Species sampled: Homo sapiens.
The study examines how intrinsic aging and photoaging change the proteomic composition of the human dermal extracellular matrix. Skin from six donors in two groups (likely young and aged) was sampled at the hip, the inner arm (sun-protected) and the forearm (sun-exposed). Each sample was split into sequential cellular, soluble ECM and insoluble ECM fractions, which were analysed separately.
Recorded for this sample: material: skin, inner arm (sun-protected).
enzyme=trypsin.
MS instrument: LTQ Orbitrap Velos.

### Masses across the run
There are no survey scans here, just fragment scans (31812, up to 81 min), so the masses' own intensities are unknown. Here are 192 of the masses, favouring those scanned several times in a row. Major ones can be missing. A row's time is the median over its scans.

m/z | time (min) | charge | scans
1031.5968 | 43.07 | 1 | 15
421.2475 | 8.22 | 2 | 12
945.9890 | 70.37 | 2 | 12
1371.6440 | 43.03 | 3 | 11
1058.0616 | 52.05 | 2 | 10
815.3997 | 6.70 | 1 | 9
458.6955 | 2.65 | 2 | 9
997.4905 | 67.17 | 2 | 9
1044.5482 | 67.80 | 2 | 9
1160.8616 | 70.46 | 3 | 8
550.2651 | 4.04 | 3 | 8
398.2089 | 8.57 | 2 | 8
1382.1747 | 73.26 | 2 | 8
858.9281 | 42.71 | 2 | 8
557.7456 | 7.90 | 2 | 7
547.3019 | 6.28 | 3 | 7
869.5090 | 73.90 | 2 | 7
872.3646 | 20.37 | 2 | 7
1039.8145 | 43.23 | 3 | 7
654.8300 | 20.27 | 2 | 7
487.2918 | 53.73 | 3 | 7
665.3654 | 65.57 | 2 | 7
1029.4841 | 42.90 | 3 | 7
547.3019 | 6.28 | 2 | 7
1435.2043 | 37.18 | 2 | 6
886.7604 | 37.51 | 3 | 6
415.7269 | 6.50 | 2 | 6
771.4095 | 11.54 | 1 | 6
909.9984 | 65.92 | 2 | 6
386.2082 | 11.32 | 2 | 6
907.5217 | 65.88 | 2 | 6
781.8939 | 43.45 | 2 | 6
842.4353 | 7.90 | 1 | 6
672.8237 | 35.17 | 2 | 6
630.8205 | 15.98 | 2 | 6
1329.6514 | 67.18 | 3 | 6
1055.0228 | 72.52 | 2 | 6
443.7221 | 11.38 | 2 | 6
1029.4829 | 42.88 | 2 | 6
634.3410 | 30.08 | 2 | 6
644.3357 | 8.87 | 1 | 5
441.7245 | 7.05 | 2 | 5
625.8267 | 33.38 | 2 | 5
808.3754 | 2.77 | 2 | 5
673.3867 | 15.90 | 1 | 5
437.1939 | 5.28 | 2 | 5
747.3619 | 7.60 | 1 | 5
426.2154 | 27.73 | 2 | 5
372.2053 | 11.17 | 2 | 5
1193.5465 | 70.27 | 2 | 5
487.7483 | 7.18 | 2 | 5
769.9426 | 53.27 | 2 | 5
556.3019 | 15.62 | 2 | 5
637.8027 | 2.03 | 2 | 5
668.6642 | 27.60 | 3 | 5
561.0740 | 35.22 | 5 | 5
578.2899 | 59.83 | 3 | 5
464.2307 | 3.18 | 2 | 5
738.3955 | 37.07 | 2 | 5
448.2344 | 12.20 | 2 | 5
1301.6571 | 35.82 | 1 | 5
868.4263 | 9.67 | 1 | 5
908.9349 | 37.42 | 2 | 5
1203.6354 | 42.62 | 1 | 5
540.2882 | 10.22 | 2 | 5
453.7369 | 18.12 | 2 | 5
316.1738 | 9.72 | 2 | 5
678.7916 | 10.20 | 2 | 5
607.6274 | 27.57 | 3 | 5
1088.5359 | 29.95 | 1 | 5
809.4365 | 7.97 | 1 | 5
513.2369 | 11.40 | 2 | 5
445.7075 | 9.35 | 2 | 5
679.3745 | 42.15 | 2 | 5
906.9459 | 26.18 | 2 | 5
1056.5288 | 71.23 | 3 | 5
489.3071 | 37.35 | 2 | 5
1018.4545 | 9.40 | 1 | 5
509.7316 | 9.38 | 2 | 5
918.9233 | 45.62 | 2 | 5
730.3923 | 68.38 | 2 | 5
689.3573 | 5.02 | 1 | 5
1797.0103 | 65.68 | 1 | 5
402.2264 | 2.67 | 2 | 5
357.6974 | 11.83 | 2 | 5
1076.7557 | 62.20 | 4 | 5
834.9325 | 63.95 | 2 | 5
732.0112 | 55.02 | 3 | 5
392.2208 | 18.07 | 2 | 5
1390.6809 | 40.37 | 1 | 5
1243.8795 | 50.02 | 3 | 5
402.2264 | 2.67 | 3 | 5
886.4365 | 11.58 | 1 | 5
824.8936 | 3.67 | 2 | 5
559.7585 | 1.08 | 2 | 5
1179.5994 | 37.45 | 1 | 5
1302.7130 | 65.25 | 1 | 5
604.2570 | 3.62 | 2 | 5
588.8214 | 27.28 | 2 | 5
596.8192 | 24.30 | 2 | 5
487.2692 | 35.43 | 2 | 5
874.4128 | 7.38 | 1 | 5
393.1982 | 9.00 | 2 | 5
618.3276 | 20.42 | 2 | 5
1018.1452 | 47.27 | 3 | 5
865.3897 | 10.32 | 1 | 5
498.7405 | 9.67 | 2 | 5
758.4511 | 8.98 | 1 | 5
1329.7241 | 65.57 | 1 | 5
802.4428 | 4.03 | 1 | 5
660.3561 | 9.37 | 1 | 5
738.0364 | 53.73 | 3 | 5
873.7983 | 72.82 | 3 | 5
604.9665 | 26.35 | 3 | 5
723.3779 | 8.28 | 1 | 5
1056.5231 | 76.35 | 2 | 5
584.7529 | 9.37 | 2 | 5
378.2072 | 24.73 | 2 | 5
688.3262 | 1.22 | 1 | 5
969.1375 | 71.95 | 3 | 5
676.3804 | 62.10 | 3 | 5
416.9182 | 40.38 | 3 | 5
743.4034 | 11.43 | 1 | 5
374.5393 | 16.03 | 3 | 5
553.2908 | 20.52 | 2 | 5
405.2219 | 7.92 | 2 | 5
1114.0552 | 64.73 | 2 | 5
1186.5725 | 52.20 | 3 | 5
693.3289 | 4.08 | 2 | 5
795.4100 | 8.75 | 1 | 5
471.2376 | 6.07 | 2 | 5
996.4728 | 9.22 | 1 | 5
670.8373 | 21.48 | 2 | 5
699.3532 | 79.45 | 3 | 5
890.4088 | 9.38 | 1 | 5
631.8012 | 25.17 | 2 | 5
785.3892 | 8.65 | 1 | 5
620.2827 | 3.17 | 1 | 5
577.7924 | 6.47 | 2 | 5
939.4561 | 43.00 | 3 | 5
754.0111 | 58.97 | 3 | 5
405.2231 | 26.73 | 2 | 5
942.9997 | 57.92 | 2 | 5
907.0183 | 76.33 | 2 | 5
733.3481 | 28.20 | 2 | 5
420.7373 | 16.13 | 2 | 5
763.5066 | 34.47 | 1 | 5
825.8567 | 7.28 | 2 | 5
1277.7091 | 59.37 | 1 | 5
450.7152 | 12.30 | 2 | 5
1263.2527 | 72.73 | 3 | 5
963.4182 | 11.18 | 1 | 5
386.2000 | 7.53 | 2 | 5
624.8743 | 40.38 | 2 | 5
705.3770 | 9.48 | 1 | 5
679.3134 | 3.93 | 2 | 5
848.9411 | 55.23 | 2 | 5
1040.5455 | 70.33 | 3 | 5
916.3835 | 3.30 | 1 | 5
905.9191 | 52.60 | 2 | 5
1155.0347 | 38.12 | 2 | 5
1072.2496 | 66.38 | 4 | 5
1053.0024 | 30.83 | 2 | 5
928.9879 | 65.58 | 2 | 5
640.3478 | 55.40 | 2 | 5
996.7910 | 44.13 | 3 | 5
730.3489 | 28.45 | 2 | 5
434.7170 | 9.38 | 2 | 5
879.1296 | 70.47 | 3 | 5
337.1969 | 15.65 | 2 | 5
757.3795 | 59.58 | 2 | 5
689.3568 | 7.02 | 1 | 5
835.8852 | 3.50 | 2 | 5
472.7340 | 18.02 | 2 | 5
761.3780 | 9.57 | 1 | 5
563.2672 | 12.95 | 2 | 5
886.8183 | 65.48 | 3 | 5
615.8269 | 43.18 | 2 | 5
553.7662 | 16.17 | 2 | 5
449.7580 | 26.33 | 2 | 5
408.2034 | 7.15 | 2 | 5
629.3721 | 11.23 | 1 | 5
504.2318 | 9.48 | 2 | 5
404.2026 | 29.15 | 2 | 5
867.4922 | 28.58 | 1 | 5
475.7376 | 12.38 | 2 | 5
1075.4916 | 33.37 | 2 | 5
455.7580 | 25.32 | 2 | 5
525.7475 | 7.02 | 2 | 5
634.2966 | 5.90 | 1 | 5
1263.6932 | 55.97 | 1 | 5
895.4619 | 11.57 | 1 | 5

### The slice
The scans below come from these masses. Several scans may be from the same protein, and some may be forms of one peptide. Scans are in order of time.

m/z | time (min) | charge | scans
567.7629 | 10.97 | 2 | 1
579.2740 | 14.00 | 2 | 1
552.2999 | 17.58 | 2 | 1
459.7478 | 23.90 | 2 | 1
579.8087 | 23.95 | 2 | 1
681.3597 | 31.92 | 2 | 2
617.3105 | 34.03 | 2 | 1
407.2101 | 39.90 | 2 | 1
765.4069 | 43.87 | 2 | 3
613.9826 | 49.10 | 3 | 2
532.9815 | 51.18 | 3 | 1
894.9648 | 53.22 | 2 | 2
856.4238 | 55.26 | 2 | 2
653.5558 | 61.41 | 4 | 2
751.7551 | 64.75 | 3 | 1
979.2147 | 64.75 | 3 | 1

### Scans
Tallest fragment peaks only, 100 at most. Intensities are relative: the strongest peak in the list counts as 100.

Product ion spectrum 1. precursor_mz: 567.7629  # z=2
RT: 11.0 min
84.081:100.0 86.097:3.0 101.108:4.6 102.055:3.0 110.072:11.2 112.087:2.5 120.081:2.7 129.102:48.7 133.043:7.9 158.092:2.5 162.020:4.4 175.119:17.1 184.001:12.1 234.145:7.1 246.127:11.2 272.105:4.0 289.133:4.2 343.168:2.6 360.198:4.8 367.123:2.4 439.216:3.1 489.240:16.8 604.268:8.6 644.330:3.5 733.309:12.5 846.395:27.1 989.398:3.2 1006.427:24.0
Proposed peptide: KC(cam)LEDENAR - 99%
From: Desmoplakin (DSP, P15924)
Labelled peaks: 175.119 is y_1, 360.198 is y_3, 489.240 is y_4, 604.268 is y_5, 733.309 is y_6, 846.395 is y_7, 1006.427 is y_8, 289.133 is b_2, 158.092 is y_1-NH3, 343.168 is y_3-NH3, 989.398 is y_8-NH3, 272.105 is b_2-NH3, 101.108 is a_1, 84.081 is Imm-K-NH3, 86.097 is Imm-L/I, 102.055 is Imm-E, 112.087 is Imm-R-NH3, 133.043 is Imm-C(cam)

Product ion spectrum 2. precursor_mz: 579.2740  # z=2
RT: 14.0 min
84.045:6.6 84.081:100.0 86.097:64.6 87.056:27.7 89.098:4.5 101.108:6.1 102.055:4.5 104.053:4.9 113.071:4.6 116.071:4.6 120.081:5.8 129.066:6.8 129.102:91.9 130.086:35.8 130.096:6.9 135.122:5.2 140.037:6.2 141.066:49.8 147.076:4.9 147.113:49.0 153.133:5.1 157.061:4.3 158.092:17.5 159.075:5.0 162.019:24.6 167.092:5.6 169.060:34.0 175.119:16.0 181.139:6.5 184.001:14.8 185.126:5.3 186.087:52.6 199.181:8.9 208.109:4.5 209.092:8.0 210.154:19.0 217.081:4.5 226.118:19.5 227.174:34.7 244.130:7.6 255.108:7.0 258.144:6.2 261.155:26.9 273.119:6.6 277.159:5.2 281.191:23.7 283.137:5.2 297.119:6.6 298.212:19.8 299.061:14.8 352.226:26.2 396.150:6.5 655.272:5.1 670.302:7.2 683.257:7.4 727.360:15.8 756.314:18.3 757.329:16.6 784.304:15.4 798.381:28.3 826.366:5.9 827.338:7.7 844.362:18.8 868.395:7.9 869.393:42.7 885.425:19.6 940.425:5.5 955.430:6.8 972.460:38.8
Proposed peptide: ANSSATETINK with a sodium ion in place of a proton (+21.982 Da) (unlocalised) - 90%
From: Desmoplakin (DSP, P15924)
Labelled peaks: 147.113 is y_1, 261.155 is y_2, 727.360 is y_6, 885.425 is y_8, 972.460 is y_9, 186.087 is b_2, 273.119 is b_3, 683.257 is b_7, 784.304 is b_8, 129.102 is y_1-H2O, 130.086 is y_1-NH3, 244.130 is y_2-NH3, 868.395 is y_8-NH3, 955.430 is y_9-NH3, 169.060 is b_2-NH3, 255.108 is b_3-H2O, 158.092 is a_2, 756.314 is a_8, 84.081 is Imm-K-NH3, 86.097 is Imm-L/I, 87.056 is Imm-N, 101.108 is Imm-K

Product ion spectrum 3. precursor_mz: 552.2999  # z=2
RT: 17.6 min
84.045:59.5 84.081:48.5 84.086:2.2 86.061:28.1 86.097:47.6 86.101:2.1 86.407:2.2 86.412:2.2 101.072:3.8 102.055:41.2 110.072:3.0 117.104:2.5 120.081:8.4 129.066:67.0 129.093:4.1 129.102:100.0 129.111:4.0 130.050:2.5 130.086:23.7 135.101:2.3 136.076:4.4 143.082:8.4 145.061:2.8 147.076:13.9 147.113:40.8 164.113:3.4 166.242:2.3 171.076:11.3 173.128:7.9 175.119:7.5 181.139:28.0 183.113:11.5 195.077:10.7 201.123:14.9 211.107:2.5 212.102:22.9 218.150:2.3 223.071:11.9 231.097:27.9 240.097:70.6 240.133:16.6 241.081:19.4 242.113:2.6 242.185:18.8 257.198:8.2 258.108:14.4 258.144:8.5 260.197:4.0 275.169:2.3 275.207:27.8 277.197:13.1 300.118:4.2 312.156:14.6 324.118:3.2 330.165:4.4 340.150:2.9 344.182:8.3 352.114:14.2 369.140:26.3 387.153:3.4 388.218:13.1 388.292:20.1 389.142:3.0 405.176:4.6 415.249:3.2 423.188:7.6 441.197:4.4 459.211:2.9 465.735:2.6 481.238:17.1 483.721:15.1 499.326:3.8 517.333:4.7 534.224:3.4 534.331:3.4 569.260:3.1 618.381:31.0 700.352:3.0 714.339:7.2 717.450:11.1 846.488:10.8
Proposed peptide: EQEVTELKK - 99%
From: Myosin-14 (MYH14, Q7Z406)
Labelled peaks: 147.113 is y_1, 275.207 is y_2, 388.292 is y_3, 517.333 is y_4, 618.381 is y_5, 717.450 is y_6, 846.488 is y_7, 258.108 is b_2, 387.153 is b_3, 129.102 is y_1-H2O, 130.086 is y_1-NH3, 257.198 is y_2-H2O, 499.326 is y_4-H2O, 240.097 is b_2-H2O, 241.081 is b_2-NH3, 369.140 is b_3-H2O, 569.260 is b_5-H2O, 102.055 is a_1, 312.156 is internal EVT-H2O, 330.165 is internal EVT, 344.182 is internal TEL, 459.211 is internal EVTE, 84.045 is Imm-E-H2O, 84.081 is Imm-K-NH3, 86.097 is Imm-L/I, 101.072 is Imm-Q

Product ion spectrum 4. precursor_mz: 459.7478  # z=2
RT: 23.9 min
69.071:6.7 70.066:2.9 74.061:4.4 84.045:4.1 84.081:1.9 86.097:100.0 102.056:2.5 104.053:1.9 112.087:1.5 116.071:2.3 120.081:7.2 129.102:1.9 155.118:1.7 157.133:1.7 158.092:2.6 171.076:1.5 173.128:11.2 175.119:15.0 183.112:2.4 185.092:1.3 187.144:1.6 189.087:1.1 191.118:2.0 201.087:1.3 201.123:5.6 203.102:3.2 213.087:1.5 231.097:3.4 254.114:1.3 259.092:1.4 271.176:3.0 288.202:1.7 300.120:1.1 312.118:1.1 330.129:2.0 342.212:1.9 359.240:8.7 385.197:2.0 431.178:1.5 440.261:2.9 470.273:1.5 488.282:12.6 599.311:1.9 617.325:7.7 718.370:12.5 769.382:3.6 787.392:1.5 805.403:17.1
Proposed peptide: ISTEEAIR - 99%
From: Desmoplakin (DSP, P15924)
Labelled peaks: 175.119 is y_1, 288.202 is y_2, 359.240 is y_3, 488.282 is y_4, 617.325 is y_5, 718.370 is y_6, 805.403 is y_7, 201.123 is b_2, 158.092 is y_1-NH3, 271.176 is y_2-NH3, 342.212 is y_3-NH3, 470.273 is y_4-H2O, 599.311 is y_5-H2O, 787.392 is y_7-H2O, 183.112 is b_2-H2O, 173.128 is a_2, 171.076 is internal ST-H2O, 189.087 is internal ST, 201.087 is internal EA, 203.102 is internal TE-CO, 213.087 is internal TE-H2O, 231.097 is internal TE, 259.092 is internal EE, 312.118 is internal EEA-H2O, 330.129 is internal EEA, 431.178 is internal TEEA, 74.061 is Imm-T, 84.045 is Imm-E-H2O, 86.097 is Imm-L/I, 102.056 is Imm-E, 112.087 is Imm-R-NH3

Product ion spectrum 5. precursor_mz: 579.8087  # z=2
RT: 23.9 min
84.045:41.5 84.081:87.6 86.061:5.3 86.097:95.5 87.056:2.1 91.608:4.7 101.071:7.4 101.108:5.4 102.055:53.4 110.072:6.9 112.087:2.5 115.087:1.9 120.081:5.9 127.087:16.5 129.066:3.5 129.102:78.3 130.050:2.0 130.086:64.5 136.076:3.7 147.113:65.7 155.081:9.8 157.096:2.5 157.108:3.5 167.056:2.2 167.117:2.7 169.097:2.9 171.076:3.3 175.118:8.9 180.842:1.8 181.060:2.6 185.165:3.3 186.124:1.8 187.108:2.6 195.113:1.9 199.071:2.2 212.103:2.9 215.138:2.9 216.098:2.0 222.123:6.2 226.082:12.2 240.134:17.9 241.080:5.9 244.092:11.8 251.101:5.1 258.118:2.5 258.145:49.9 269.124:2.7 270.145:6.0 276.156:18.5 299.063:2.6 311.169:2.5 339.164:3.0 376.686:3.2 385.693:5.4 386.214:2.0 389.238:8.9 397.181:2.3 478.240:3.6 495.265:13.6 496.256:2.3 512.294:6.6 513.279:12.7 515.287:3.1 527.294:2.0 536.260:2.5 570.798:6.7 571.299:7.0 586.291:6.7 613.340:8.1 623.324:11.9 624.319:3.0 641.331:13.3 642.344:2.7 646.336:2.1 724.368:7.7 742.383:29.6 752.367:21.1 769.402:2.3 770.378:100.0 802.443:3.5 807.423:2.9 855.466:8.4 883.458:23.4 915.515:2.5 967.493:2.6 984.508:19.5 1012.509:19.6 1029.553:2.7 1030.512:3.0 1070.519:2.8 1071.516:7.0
Proposed peptide: ENLRQEIEK - 99%
From: Desmoplakin (DSP, P15924)
Labelled peaks: 147.113 is y_1, 276.156 is y_2, 389.238 is y_3, 646.336 is y_5, 802.443 is y_6, 915.515 is y_7, 1029.553 is y_8, 515.287 is y_8 2+, 244.092 is b_2, 513.279 is b_4, 641.331 is b_5, 770.378 is b_6, 385.693 is b_6 2+, 883.458 is b_7, 1012.509 is b_8, 129.102 is y_1-H2O, 130.086 is y_1-NH3, 258.145 is y_2-H2O, 226.082 is b_2-H2O, 339.164 is b_3-H2O, 495.265 is b_4-H2O, 496.256 is b_4-NH3, 623.324 is b_5-H2O, 624.319 is b_5-NH3, 752.367 is b_6-H2O, 376.686 is b_6-H2O 2+, 102.055 is a_1, 216.098 is a_2, 613.340 is a_5, 742.383 is a_6, 855.466 is a_7, 984.508 is a_8, 570.798 is p-H2O 2+, 571.299 is p-NH3 2+, 512.294 is internal NLRQ, 527.294 is internal LRQE, 84.045 is Imm-E-H2O, 84.081 is Imm-K-NH3, 86.097 is Imm-L/I, 87.056 is Imm-N, 101.071 is Imm-Q, 101.108 is Imm-K, 112.087 is Imm-R-NH3

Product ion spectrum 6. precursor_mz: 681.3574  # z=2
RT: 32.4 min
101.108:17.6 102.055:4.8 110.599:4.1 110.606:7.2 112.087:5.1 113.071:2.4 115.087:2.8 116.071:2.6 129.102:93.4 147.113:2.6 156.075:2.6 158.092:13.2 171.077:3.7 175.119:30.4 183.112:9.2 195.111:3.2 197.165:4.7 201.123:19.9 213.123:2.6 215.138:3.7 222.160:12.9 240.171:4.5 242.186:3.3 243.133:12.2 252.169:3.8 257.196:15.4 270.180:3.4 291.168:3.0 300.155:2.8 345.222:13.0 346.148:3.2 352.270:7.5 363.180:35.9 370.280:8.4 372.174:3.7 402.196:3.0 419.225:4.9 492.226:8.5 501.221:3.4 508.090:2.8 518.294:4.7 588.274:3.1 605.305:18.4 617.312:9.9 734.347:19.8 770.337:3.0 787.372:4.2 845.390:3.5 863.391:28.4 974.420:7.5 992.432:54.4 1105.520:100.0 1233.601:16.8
Proposed peptide: KKLEEELEGMR - 99%
From: Desmoplakin (DSP, P15924)
Labelled peaks: 175.119 is y_1, 363.180 is y_3, 492.226 is y_4, 605.305 is y_5, 734.347 is y_6, 863.391 is y_7, 992.432 is y_8, 1105.520 is y_9, 1233.601 is y_10, 617.312 is y_10 2+, 257.196 is b_2, 370.280 is b_3, 158.092 is y_1-NH3, 588.274 is y_5-NH3, 974.420 is y_8-H2O, 240.171 is b_2-NH3, 352.270 is b_3-H2O, 101.108 is a_1, 215.138 is internal LE-CO, 242.186 is internal KL, 243.133 is internal LE, 300.155 is internal LEG, 372.174 is internal LEE, 501.221 is internal LEEE, 102.055 is Imm-E, 112.087 is Imm-R-NH3

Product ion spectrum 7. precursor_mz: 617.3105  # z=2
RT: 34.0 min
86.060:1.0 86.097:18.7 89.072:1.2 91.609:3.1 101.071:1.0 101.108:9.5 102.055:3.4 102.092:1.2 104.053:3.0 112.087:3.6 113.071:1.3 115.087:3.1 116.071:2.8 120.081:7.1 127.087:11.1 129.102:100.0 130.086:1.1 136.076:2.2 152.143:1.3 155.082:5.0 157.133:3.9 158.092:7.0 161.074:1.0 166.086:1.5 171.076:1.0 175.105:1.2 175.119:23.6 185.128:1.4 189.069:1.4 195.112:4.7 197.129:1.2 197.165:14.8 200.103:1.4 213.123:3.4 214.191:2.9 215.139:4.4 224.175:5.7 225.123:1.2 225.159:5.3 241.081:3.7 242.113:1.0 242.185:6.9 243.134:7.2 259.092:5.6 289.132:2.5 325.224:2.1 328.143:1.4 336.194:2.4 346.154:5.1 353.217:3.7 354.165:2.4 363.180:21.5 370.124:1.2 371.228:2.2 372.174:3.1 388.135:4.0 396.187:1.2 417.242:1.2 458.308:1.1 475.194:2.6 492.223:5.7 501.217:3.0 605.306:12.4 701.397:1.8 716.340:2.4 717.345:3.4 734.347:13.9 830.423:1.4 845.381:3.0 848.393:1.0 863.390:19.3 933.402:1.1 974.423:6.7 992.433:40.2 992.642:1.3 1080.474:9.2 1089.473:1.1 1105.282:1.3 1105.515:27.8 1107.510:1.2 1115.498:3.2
Against scan 6, the neutral mass is about 128.09 Da lighter. Recurring here: that scan's y_1, y_3, y_4, y_5, y_6, y_7, y_8 and y_9. Shifted by that mass: scan 6's b_3 to 242.185 (b_2 here).
Proposed peptide: KLEEELEGMR - 99%
From: Desmoplakin (DSP, P15924)
Labelled peaks: 175.119 is y_1, 363.180 is y_3, 492.223 is y_4, 605.306 is y_5, 734.347 is y_6, 863.390 is y_7, 992.433 is y_8, 1105.515 is y_9, 242.185 is b_2, 371.228 is b_3, 158.092 is y_1-NH3, 289.132 is y_2-NH3, 346.154 is y_3-NH3, 475.194 is y_4-NH3, 716.340 is y_6-H2O, 845.381 is y_7-H2O, 974.423 is y_8-H2O, 224.175 is b_2-H2O, 225.159 is b_2-NH3, 353.217 is b_3-H2O, 101.108 is a_1, 214.191 is a_2, 161.074 is internal GM-CO, 189.069 is internal GM, 215.139 is internal LE-CO, 225.123 is internal LE-H2O, 241.081 is internal EE-H2O, 243.134 is internal LE, 259.092 is internal EE, 354.165 is internal LEE-H2O, 370.124 is internal EEE-H2O, 372.174 is internal LEE, 388.135 is internal EEE, 501.217 is internal LEEE, 86.097 is Imm-L/I, 102.055 is Imm-E, 104.053 is Imm-M, 112.087 is Imm-R-NH3

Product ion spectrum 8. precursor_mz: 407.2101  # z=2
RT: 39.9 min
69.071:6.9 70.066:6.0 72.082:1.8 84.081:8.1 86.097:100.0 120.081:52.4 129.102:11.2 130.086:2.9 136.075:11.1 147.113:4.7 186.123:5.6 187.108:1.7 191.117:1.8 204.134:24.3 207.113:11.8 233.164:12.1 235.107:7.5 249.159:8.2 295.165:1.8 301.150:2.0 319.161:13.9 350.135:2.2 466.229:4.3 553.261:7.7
Proposed peptide: IFSFDGK - 99%
From: Collagen alpha-1(XVIII) chain (COL18A1, P39060)
Labelled peaks: 147.113 is y_1, 204.134 is y_2, 319.161 is y_3, 466.229 is y_4, 553.261 is y_5, 129.102 is y_1-H2O, 130.086 is y_1-NH3, 186.123 is y_2-H2O, 187.108 is y_2-NH3, 301.150 is y_3-H2O, 233.164 is a_2, 207.113 is internal FS-CO, 235.107 is internal FS, 350.135 is internal SFD, 84.081 is Imm-K-NH3, 86.097 is Imm-L/I, 120.081 is Imm-F

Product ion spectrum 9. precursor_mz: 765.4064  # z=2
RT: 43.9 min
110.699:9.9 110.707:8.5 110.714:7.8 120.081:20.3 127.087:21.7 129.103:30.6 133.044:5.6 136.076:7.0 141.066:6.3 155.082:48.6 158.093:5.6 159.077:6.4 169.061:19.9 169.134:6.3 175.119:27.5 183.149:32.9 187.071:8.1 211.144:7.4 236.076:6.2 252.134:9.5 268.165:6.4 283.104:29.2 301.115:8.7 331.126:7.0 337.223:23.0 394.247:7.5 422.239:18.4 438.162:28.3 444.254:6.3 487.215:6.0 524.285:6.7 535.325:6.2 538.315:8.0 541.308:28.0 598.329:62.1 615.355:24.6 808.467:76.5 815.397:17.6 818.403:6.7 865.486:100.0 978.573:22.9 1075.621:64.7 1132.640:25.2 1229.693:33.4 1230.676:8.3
Proposed peptide: EGNPGPLGPIGPP(ox)GVR - 70%
From: Collagen alpha-2(V) chain (COL5A2, P05997), if the peptide is right
Labelled peaks: 175.119 is y_1, 444.254 is y_4, 541.308 is y_5, 598.329 is y_6, 808.467 is y_8, 865.486 is y_9, 978.573 is y_10, 1075.621 is y_11, 538.315 is y_11 2+, 1132.640 is y_12, 1229.693 is y_13, 615.355 is y_13 2+, 187.071 is b_2, 301.115 is b_3, 158.093 is y_1-NH3, 524.285 is y_5-NH3, 169.061 is b_2-H2O, 283.104 is b_3-H2O, 438.162 is b_5-NH3, 159.077 is a_2, 127.087 is internal PG-CO, 155.082 is internal PG, 183.149 is internal PL-CO, 211.144 is internal PL, 252.134 is internal PGP, 268.165 is internal GPL, 422.239 is internal PGPLG, 535.325 is internal PLGPIG

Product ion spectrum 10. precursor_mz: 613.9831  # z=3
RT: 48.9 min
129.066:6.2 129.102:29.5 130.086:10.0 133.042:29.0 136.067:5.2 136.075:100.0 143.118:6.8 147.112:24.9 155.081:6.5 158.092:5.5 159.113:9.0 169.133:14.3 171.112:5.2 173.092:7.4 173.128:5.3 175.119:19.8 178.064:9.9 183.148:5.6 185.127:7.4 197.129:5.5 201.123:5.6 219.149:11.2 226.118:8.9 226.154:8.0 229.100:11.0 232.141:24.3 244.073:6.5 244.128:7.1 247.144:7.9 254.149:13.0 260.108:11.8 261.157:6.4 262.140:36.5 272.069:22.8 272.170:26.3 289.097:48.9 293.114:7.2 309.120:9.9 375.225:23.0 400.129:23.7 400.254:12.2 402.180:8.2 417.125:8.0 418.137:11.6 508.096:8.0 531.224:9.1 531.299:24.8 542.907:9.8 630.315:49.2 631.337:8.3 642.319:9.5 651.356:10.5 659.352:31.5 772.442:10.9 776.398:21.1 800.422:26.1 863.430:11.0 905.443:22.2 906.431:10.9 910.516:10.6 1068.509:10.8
Proposed peptide: KVTAMQLYEC(cam)QLIDK - 99%
From: Desmoplakin (DSP, P15924)
Labelled peaks: 147.112 is y_1, 262.140 is y_2, 375.225 is y_3, 776.398 is y_6, 905.443 is y_7, 1068.509 is y_8, 400.254 is b_4, 531.299 is b_5, 659.352 is b_6, 772.442 is b_7, 129.102 is y_1-H2O, 130.086 is y_1-NH3, 244.128 is y_2-H2O, 642.319 is b_6-NH3, 400.129 is internal EC(cam)Q-H2O, 402.180 is internal C(cam)QL, 418.137 is internal EC(cam)Q, 531.224 is internal EC(cam)QL, 133.042 is Imm-C(cam), 136.075 is Imm-Y

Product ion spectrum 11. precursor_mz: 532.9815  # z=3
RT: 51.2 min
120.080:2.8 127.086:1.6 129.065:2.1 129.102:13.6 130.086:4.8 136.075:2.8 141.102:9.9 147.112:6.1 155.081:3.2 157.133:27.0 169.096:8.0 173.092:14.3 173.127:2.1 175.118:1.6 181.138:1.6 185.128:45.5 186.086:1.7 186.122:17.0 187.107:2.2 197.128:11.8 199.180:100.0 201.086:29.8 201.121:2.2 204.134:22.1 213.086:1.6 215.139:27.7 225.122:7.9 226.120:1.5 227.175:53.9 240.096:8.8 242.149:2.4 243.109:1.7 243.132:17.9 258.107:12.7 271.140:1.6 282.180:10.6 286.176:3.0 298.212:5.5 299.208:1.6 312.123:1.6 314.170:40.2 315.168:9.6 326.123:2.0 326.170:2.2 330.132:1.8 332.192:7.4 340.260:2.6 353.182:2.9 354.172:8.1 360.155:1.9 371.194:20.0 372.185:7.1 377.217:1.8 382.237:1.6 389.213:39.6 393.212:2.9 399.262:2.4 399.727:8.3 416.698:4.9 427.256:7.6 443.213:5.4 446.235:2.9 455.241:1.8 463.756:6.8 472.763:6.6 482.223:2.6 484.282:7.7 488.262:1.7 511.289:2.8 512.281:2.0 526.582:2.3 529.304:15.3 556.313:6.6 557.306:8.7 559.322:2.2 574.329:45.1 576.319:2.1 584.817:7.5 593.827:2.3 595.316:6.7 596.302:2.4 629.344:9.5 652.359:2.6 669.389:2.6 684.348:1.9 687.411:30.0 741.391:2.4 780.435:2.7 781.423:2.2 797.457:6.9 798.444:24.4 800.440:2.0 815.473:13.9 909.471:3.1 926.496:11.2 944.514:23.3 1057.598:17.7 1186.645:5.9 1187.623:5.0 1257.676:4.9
Proposed peptide: ILLAELEQLK(cam)GQGK - 75%
From: Vimentin (VIM, P08670), if the peptide is right
Labelled peaks: 147.112 is y_1, 204.134 is y_2, 332.192 is y_3, 389.213 is y_4, 574.329 is y_5, 687.411 is y_6, 815.473 is y_7, 944.514 is y_8, 472.763 is y_8 2+, 1057.598 is y_9, 529.304 is y_9 2+, 1186.645 is y_10, 593.827 is y_10 2+, 1257.676 is y_11, 629.344 is y_11 2+, 227.175 is b_2, 340.260 is b_3, 129.102 is y_1-H2O, 130.086 is y_1-NH3, 186.122 is y_2-H2O, 187.107 is y_2-NH3, 315.168 is y_3-NH3, 372.185 is y_4-NH3, 557.306 is y_5-NH3, 798.444 is y_7-NH3, 399.727 is y_7-NH3 2+, 926.496 is y_8-H2O, 463.756 is y_8-H2O 2+, 584.817 is y_10-H2O 2+, 199.180 is a_2, 157.133 is internal LA-CO, 173.092 is internal AE-CO, 185.128 is internal LA, 186.086 is internal GQ, 201.086 is internal AE, 215.139 is internal EL-CO, 225.122 is internal EL-H2O, 240.096 is internal EQ-H2O, 242.149 is internal QL, 243.109 is internal GQG, 243.132 is internal EL, 258.107 is internal EQ, 298.212 is internal LLA, 299.208 is internal LK(cam), 314.170 is internal LAE, 353.182 is internal LEQ-H2O, 371.194 is internal LEQ, 427.256 is internal LLAE, 443.213 is internal AELE

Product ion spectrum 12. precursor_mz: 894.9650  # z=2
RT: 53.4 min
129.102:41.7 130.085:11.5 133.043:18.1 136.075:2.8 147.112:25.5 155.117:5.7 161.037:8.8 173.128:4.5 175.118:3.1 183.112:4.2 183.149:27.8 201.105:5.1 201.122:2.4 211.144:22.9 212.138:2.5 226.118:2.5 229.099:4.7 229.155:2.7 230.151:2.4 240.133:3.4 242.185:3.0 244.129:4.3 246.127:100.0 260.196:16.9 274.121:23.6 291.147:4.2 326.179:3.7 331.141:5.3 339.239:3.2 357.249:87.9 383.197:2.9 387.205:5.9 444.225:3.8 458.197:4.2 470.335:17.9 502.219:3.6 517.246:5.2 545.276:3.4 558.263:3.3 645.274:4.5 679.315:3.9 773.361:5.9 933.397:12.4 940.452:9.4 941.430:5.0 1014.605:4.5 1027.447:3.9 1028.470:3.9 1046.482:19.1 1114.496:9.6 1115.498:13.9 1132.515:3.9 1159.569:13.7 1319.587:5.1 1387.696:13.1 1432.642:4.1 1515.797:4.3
Proposed peptide: C(cam)IKDEETGLC(cam)LLPLK - 99%
From: Desmoplakin (DSP, P15924)
Labelled peaks: 147.112 is y_1, 260.196 is y_2, 357.249 is y_3, 470.335 is y_4, 1014.605 is y_9, 1387.696 is y_12, 1515.797 is y_13, 274.121 is b_2, 517.246 is b_4, 933.397 is b_8, 1046.482 is b_9, 1319.587 is b_11, 129.102 is y_1-H2O, 130.085 is y_1-NH3, 242.185 is y_2-H2O, 339.239 is y_3-H2O, 458.197 is b_8-H2O 2+, 1028.470 is b_9-H2O, 133.043 is a_1, 246.127 is a_2, 183.149 is internal LP-CO, 211.144 is internal LP, 244.129 is internal KD, 331.141 is internal GLC(cam), 387.205 is internal LC(cam)L, 444.225 is internal GLC(cam)L

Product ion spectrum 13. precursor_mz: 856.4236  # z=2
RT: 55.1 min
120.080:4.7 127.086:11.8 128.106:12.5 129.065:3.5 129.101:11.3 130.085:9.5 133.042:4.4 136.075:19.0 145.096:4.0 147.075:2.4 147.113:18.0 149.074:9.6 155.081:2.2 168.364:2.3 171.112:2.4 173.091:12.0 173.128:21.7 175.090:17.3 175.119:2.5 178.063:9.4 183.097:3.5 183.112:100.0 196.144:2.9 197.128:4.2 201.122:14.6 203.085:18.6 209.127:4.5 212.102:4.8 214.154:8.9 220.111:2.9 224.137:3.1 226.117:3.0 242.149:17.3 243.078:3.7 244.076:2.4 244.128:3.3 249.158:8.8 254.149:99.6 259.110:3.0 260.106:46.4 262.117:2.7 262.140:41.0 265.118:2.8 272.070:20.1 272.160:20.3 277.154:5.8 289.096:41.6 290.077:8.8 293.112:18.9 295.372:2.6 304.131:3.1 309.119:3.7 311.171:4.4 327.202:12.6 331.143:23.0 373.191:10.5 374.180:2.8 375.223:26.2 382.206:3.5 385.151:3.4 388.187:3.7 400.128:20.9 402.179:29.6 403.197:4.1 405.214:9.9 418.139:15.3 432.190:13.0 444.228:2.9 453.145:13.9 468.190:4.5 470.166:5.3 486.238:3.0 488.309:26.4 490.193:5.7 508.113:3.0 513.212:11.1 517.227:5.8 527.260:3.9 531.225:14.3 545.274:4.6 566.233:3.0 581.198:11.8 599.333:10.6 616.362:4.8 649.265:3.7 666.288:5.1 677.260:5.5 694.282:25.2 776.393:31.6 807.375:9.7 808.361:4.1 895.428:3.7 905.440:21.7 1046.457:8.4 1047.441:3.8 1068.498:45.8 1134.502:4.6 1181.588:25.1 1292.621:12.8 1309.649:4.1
Against scan 10, the neutral mass is about 128.09 Da lighter. Recurring here: scan 10's y_1, y_2, y_3, y_6, y_7 and y_8. Moved by the same mass: that scan's b_4 to 272.160 (b_3 here), b_5 to 403.197 (b_4 here).
Proposed peptide: VTAMQLYEC(cam)QLIDK - 99%
From: Desmoplakin (DSP, P15924)
Labelled peaks: 147.113 is y_1, 262.140 is y_2, 375.223 is y_3, 488.309 is y_4, 616.362 is y_5, 776.393 is y_6, 905.440 is y_7, 1068.498 is y_8, 1181.588 is y_9, 1309.649 is y_10, 201.122 is b_2, 272.160 is b_3, 403.197 is b_4, 129.101 is y_1-H2O, 130.085 is y_1-NH3, 244.128 is y_2-H2O, 599.333 is y_5-NH3, 1292.621 is y_10-NH3, 183.112 is b_2-H2O, 254.149 is b_3-H2O, 173.128 is a_2, 145.096 is internal TA-CO, 155.081 is internal TA-H2O, 173.091 is internal TA, 175.090 is internal AM-CO, 203.085 is internal AM, 214.154 is internal QL-CO, 242.149 is internal QL, 249.158 is internal LY-CO, 260.106 is internal MQ, 265.118 is internal YE-CO, 277.154 is internal LY, 289.096 is internal C(cam)Q, 293.112 is internal YE, 304.131 is internal TAM, 331.143 is internal AMQ, 373.191 is internal MQL, 400.128 is internal EC(cam)Q-H2O, 402.179 is internal C(cam)QL, 405.214 is internal QLY, 418.139 is internal EC(cam)Q, 432.190 is internal TAMQ, 444.228 is internal AMQL, 453.145 is internal YEC(cam), 531.225 is internal EC(cam)QL, 581.198 is internal YEC(cam)Q, 133.042 is Imm-C(cam), 136.075 is Imm-Y

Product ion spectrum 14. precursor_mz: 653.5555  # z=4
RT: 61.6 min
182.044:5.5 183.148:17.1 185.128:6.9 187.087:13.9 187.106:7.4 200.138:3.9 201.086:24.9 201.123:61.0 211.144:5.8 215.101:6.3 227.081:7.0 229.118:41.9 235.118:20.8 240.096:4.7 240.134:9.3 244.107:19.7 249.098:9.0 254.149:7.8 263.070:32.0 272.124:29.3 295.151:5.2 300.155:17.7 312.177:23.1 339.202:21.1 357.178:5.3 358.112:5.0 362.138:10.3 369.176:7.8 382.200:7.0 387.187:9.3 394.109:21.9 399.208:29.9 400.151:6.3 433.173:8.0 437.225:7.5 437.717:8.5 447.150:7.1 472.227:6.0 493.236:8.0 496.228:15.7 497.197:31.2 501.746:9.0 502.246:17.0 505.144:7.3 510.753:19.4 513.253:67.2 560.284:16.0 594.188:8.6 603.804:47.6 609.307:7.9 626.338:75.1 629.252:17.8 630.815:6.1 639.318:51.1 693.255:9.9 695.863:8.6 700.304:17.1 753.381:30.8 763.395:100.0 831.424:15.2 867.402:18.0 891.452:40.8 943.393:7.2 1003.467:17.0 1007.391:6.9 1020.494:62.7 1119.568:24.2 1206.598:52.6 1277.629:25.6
Proposed peptide: AEMDM(ox)VAWGVDLASVEQHINSHR - 85% or AEM(ox)DMVAWGVDLASVEQHINSHR - 15%
From: Desmoplakin (DSP, P15924)
Labelled peaks for the first candidate: 312.177 is y_2, 399.208 is y_3, 513.253 is y_4, 626.338 is y_5, 763.395 is y_6, 382.200 is y_6 2+, 891.452 is y_7, 1020.494 is y_8, 510.753 is y_8 2+, 1119.568 is y_9, 560.284 is y_9 2+, 1206.598 is y_10, 603.804 is y_10 2+, 1277.629 is y_11, 639.318 is y_11 2+, 695.863 is y_12 2+, 753.381 is y_13 2+, 831.424 is y_15 2+, 201.086 is b_2, 447.150 is b_4, 594.188 is b_5, 693.255 is b_6, 1007.391 is b_9, 295.151 is y_2-NH3, 496.228 is y_4-NH3, 609.307 is y_5-NH3, 437.225 is y_7-H2O 2+, 437.717 is y_7-NH3 2+, 1003.467 is y_8-NH3, 501.746 is y_8-H2O 2+, 502.246 is y_8-NH3 2+, 630.815 is y_11-NH3 2+, 943.393 is b_9-CH4SO, 185.128 is internal LA, 187.106 is internal SV, 201.123 is internal DL-CO, 215.101 is internal VD, 229.118 is internal DL, 244.107 is internal WG, 263.070 is internal DM(ox), 272.124 is internal GVD, 300.155 is internal DLA, 357.178 is internal VEQ, 362.138 is internal DM(ox)V, 387.187 is internal DLAS, 394.109 is internal MDM(ox), 433.173 is internal DM(ox)VA

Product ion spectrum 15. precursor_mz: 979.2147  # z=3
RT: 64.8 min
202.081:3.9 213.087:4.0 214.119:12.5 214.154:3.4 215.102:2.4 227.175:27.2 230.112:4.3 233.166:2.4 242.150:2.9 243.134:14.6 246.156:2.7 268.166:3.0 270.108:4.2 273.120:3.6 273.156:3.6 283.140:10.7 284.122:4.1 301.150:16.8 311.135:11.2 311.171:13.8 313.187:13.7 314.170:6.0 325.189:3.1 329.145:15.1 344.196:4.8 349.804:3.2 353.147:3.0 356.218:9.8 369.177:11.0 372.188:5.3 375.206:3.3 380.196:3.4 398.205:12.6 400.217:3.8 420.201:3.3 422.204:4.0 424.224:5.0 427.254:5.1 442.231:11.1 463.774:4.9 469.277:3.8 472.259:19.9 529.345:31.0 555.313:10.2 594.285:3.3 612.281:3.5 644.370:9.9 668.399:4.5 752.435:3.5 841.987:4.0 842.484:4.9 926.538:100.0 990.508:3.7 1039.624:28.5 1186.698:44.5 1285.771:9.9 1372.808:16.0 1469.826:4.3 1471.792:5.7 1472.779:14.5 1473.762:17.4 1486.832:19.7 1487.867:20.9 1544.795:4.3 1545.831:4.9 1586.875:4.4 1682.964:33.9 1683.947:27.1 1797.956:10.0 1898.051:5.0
Proposed peptide: LLEAQIASGGVVDPVNSVFLPK(cam)DVALAR - 75%
From: Desmoplakin (DSP, P15924), if the peptide is right
Labelled peaks: 246.156 is y_2, 529.345 is y_5, 644.370 is y_6, 926.538 is y_8, 463.774 is y_8 2+, 1039.624 is y_9, 1186.698 is y_10, 1285.771 is y_11, 1372.808 is y_12, 1486.832 is y_13, 1682.964 is y_15, 841.987 is y_15 2+, 1797.956 is y_16, 227.175 is b_2, 356.218 is b_3, 427.254 is b_4, 555.313 is b_5, 668.399 is b_6, 1469.826 is y_13-NH3, 1545.831 is b_16-H2O, 202.081 is internal NS, 213.087 is internal DP, 214.119 is internal VN, 214.154 is internal QI-CO, 215.102 is internal VD, 242.150 is internal QI, 243.134 is internal LE, 273.120 is internal ASGG, 273.156 is internal K(cam)D-CO, 301.150 is internal K(cam)D, 311.135 is internal EAQ-H2O, 311.171 is internal PVN, 313.187 is internal AQI, 314.170 is internal LEA, 329.145 is internal EAQ, 398.205 is internal PK(cam)D, 400.217 is internal K(cam)DV, 442.231 is internal LEAQ, 842.484 is y_15 2+ isotope

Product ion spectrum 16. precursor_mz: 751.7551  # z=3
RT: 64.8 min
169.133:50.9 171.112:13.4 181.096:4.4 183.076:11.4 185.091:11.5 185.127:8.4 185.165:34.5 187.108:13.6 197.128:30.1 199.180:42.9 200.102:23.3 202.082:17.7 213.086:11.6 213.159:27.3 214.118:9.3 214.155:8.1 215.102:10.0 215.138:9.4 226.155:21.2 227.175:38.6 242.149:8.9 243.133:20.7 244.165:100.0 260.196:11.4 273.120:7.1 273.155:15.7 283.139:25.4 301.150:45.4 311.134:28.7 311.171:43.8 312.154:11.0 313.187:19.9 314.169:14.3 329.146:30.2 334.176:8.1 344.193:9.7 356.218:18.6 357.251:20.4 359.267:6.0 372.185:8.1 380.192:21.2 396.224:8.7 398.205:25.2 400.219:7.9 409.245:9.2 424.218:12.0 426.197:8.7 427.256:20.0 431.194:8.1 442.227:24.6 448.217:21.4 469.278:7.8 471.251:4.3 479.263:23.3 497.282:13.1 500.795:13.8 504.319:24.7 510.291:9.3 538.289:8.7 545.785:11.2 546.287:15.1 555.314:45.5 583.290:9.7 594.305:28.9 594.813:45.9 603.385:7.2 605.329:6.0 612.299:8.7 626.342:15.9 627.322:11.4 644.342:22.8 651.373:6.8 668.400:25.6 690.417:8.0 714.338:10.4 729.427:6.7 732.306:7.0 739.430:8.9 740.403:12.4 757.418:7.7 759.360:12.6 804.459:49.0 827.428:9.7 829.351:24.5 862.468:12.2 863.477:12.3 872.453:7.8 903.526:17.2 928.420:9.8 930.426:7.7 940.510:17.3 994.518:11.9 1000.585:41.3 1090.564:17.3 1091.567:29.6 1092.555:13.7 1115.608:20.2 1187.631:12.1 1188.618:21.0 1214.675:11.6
Proposed peptide: LLEAQIASGGVVDPVNSVFLPK - 99%
From: Desmoplakin (DSP, P15924)
Labelled peaks: 244.165 is y_2, 357.251 is y_3, 504.319 is y_4, 603.385 is y_5, 690.417 is y_6, 804.459 is y_7, 903.526 is y_8, 1000.585 is y_9, 500.795 is y_9 2+, 1115.608 is y_10, 1214.675 is y_11, 227.175 is b_2, 356.218 is b_3, 427.256 is b_4, 555.314 is b_5, 668.400 is b_6, 739.430 is b_7, 940.510 is b_10, 226.155 is y_2-H2O, 409.245 is b_4-H2O, 538.289 is b_5-NH3, 651.373 is b_6-NH3, 199.180 is a_2, 202.082 is internal SGG, 214.118 is internal GGV, 273.120 is internal ASGG, 283.139 is internal VNS-H2O, 301.150 is internal VNS, 311.134 is internal EAQ-H2O, 311.171 is internal PVN, 312.154 is internal VDP, 313.187 is internal AQI, 314.169 is internal LEA, 329.146 is internal EAQ, 334.176 is internal SVF, 398.205 is internal PVNS, 400.219 is internal QIAS, 426.197 is internal DPVN, 442.227 is internal LEAQ, 448.217 is internal NSVF, 644.342 is internal PVNSVF
Probable second peptide in the scan: VLTPPMGTVMDVLK [z=2] - 213.159 is b_2, 260.196 is y_2, 359.267 is y_3, 605.329 is y_5, 862.468 is y_8, 1090.564 is y_10

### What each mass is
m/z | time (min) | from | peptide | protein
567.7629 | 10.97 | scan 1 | KC(cam)LEDENAR | DSP
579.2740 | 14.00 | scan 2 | ANSSATETINK with a sodium ion in place of a proton (+21.982 Da) (unlocalised) | DSP
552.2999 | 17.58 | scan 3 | EQEVTELKK | MYH14
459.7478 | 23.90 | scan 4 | ISTEEAIR | DSP
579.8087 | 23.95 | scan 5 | ENLRQEIEK | DSP
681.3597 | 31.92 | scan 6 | KKLEEELEGMR | DSP
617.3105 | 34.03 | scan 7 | KLEEELEGMR | DSP
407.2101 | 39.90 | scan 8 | IFSFDGK | COL18A1
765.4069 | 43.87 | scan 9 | EGNPGPLGPIGPP(ox)GVR (uncertain) | COL5A2, if the peptide is right
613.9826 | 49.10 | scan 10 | KVTAMQLYEC(cam)QLIDK | DSP
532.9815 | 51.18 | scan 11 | ILLAELEQLK(cam)GQGK (uncertain) | VIM, if the peptide is right
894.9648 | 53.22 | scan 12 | C(cam)IKDEETGLC(cam)LLPLK | DSP
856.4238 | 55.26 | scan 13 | VTAMQLYEC(cam)QLIDK | DSP
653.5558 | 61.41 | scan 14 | AEMDM(ox)VAWGVDLASVEQHINSHR (site uncertain) | DSP
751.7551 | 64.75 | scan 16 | LLEAQIASGGVVDPVNSVFLPK | DSP
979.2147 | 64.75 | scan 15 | LLEAQIASGGVVDPVNSVFLPK(cam)DVALAR (uncertain) | DSP, if the peptide is right

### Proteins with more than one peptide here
- Scans 1, 2, 4, 5, 6, 7, 10, 12, 13, 14 and 16: 11 peptides of Desmoplakin (DSP, P15924). These scans cover residues 200-222, 1498-1506, 1517-1527, 1592-1602, 1778-1786, 1974-1988, 2124-2145, 2433-2447 and 2745-2752 of its 2871 residues. Scan 15 may belong here too.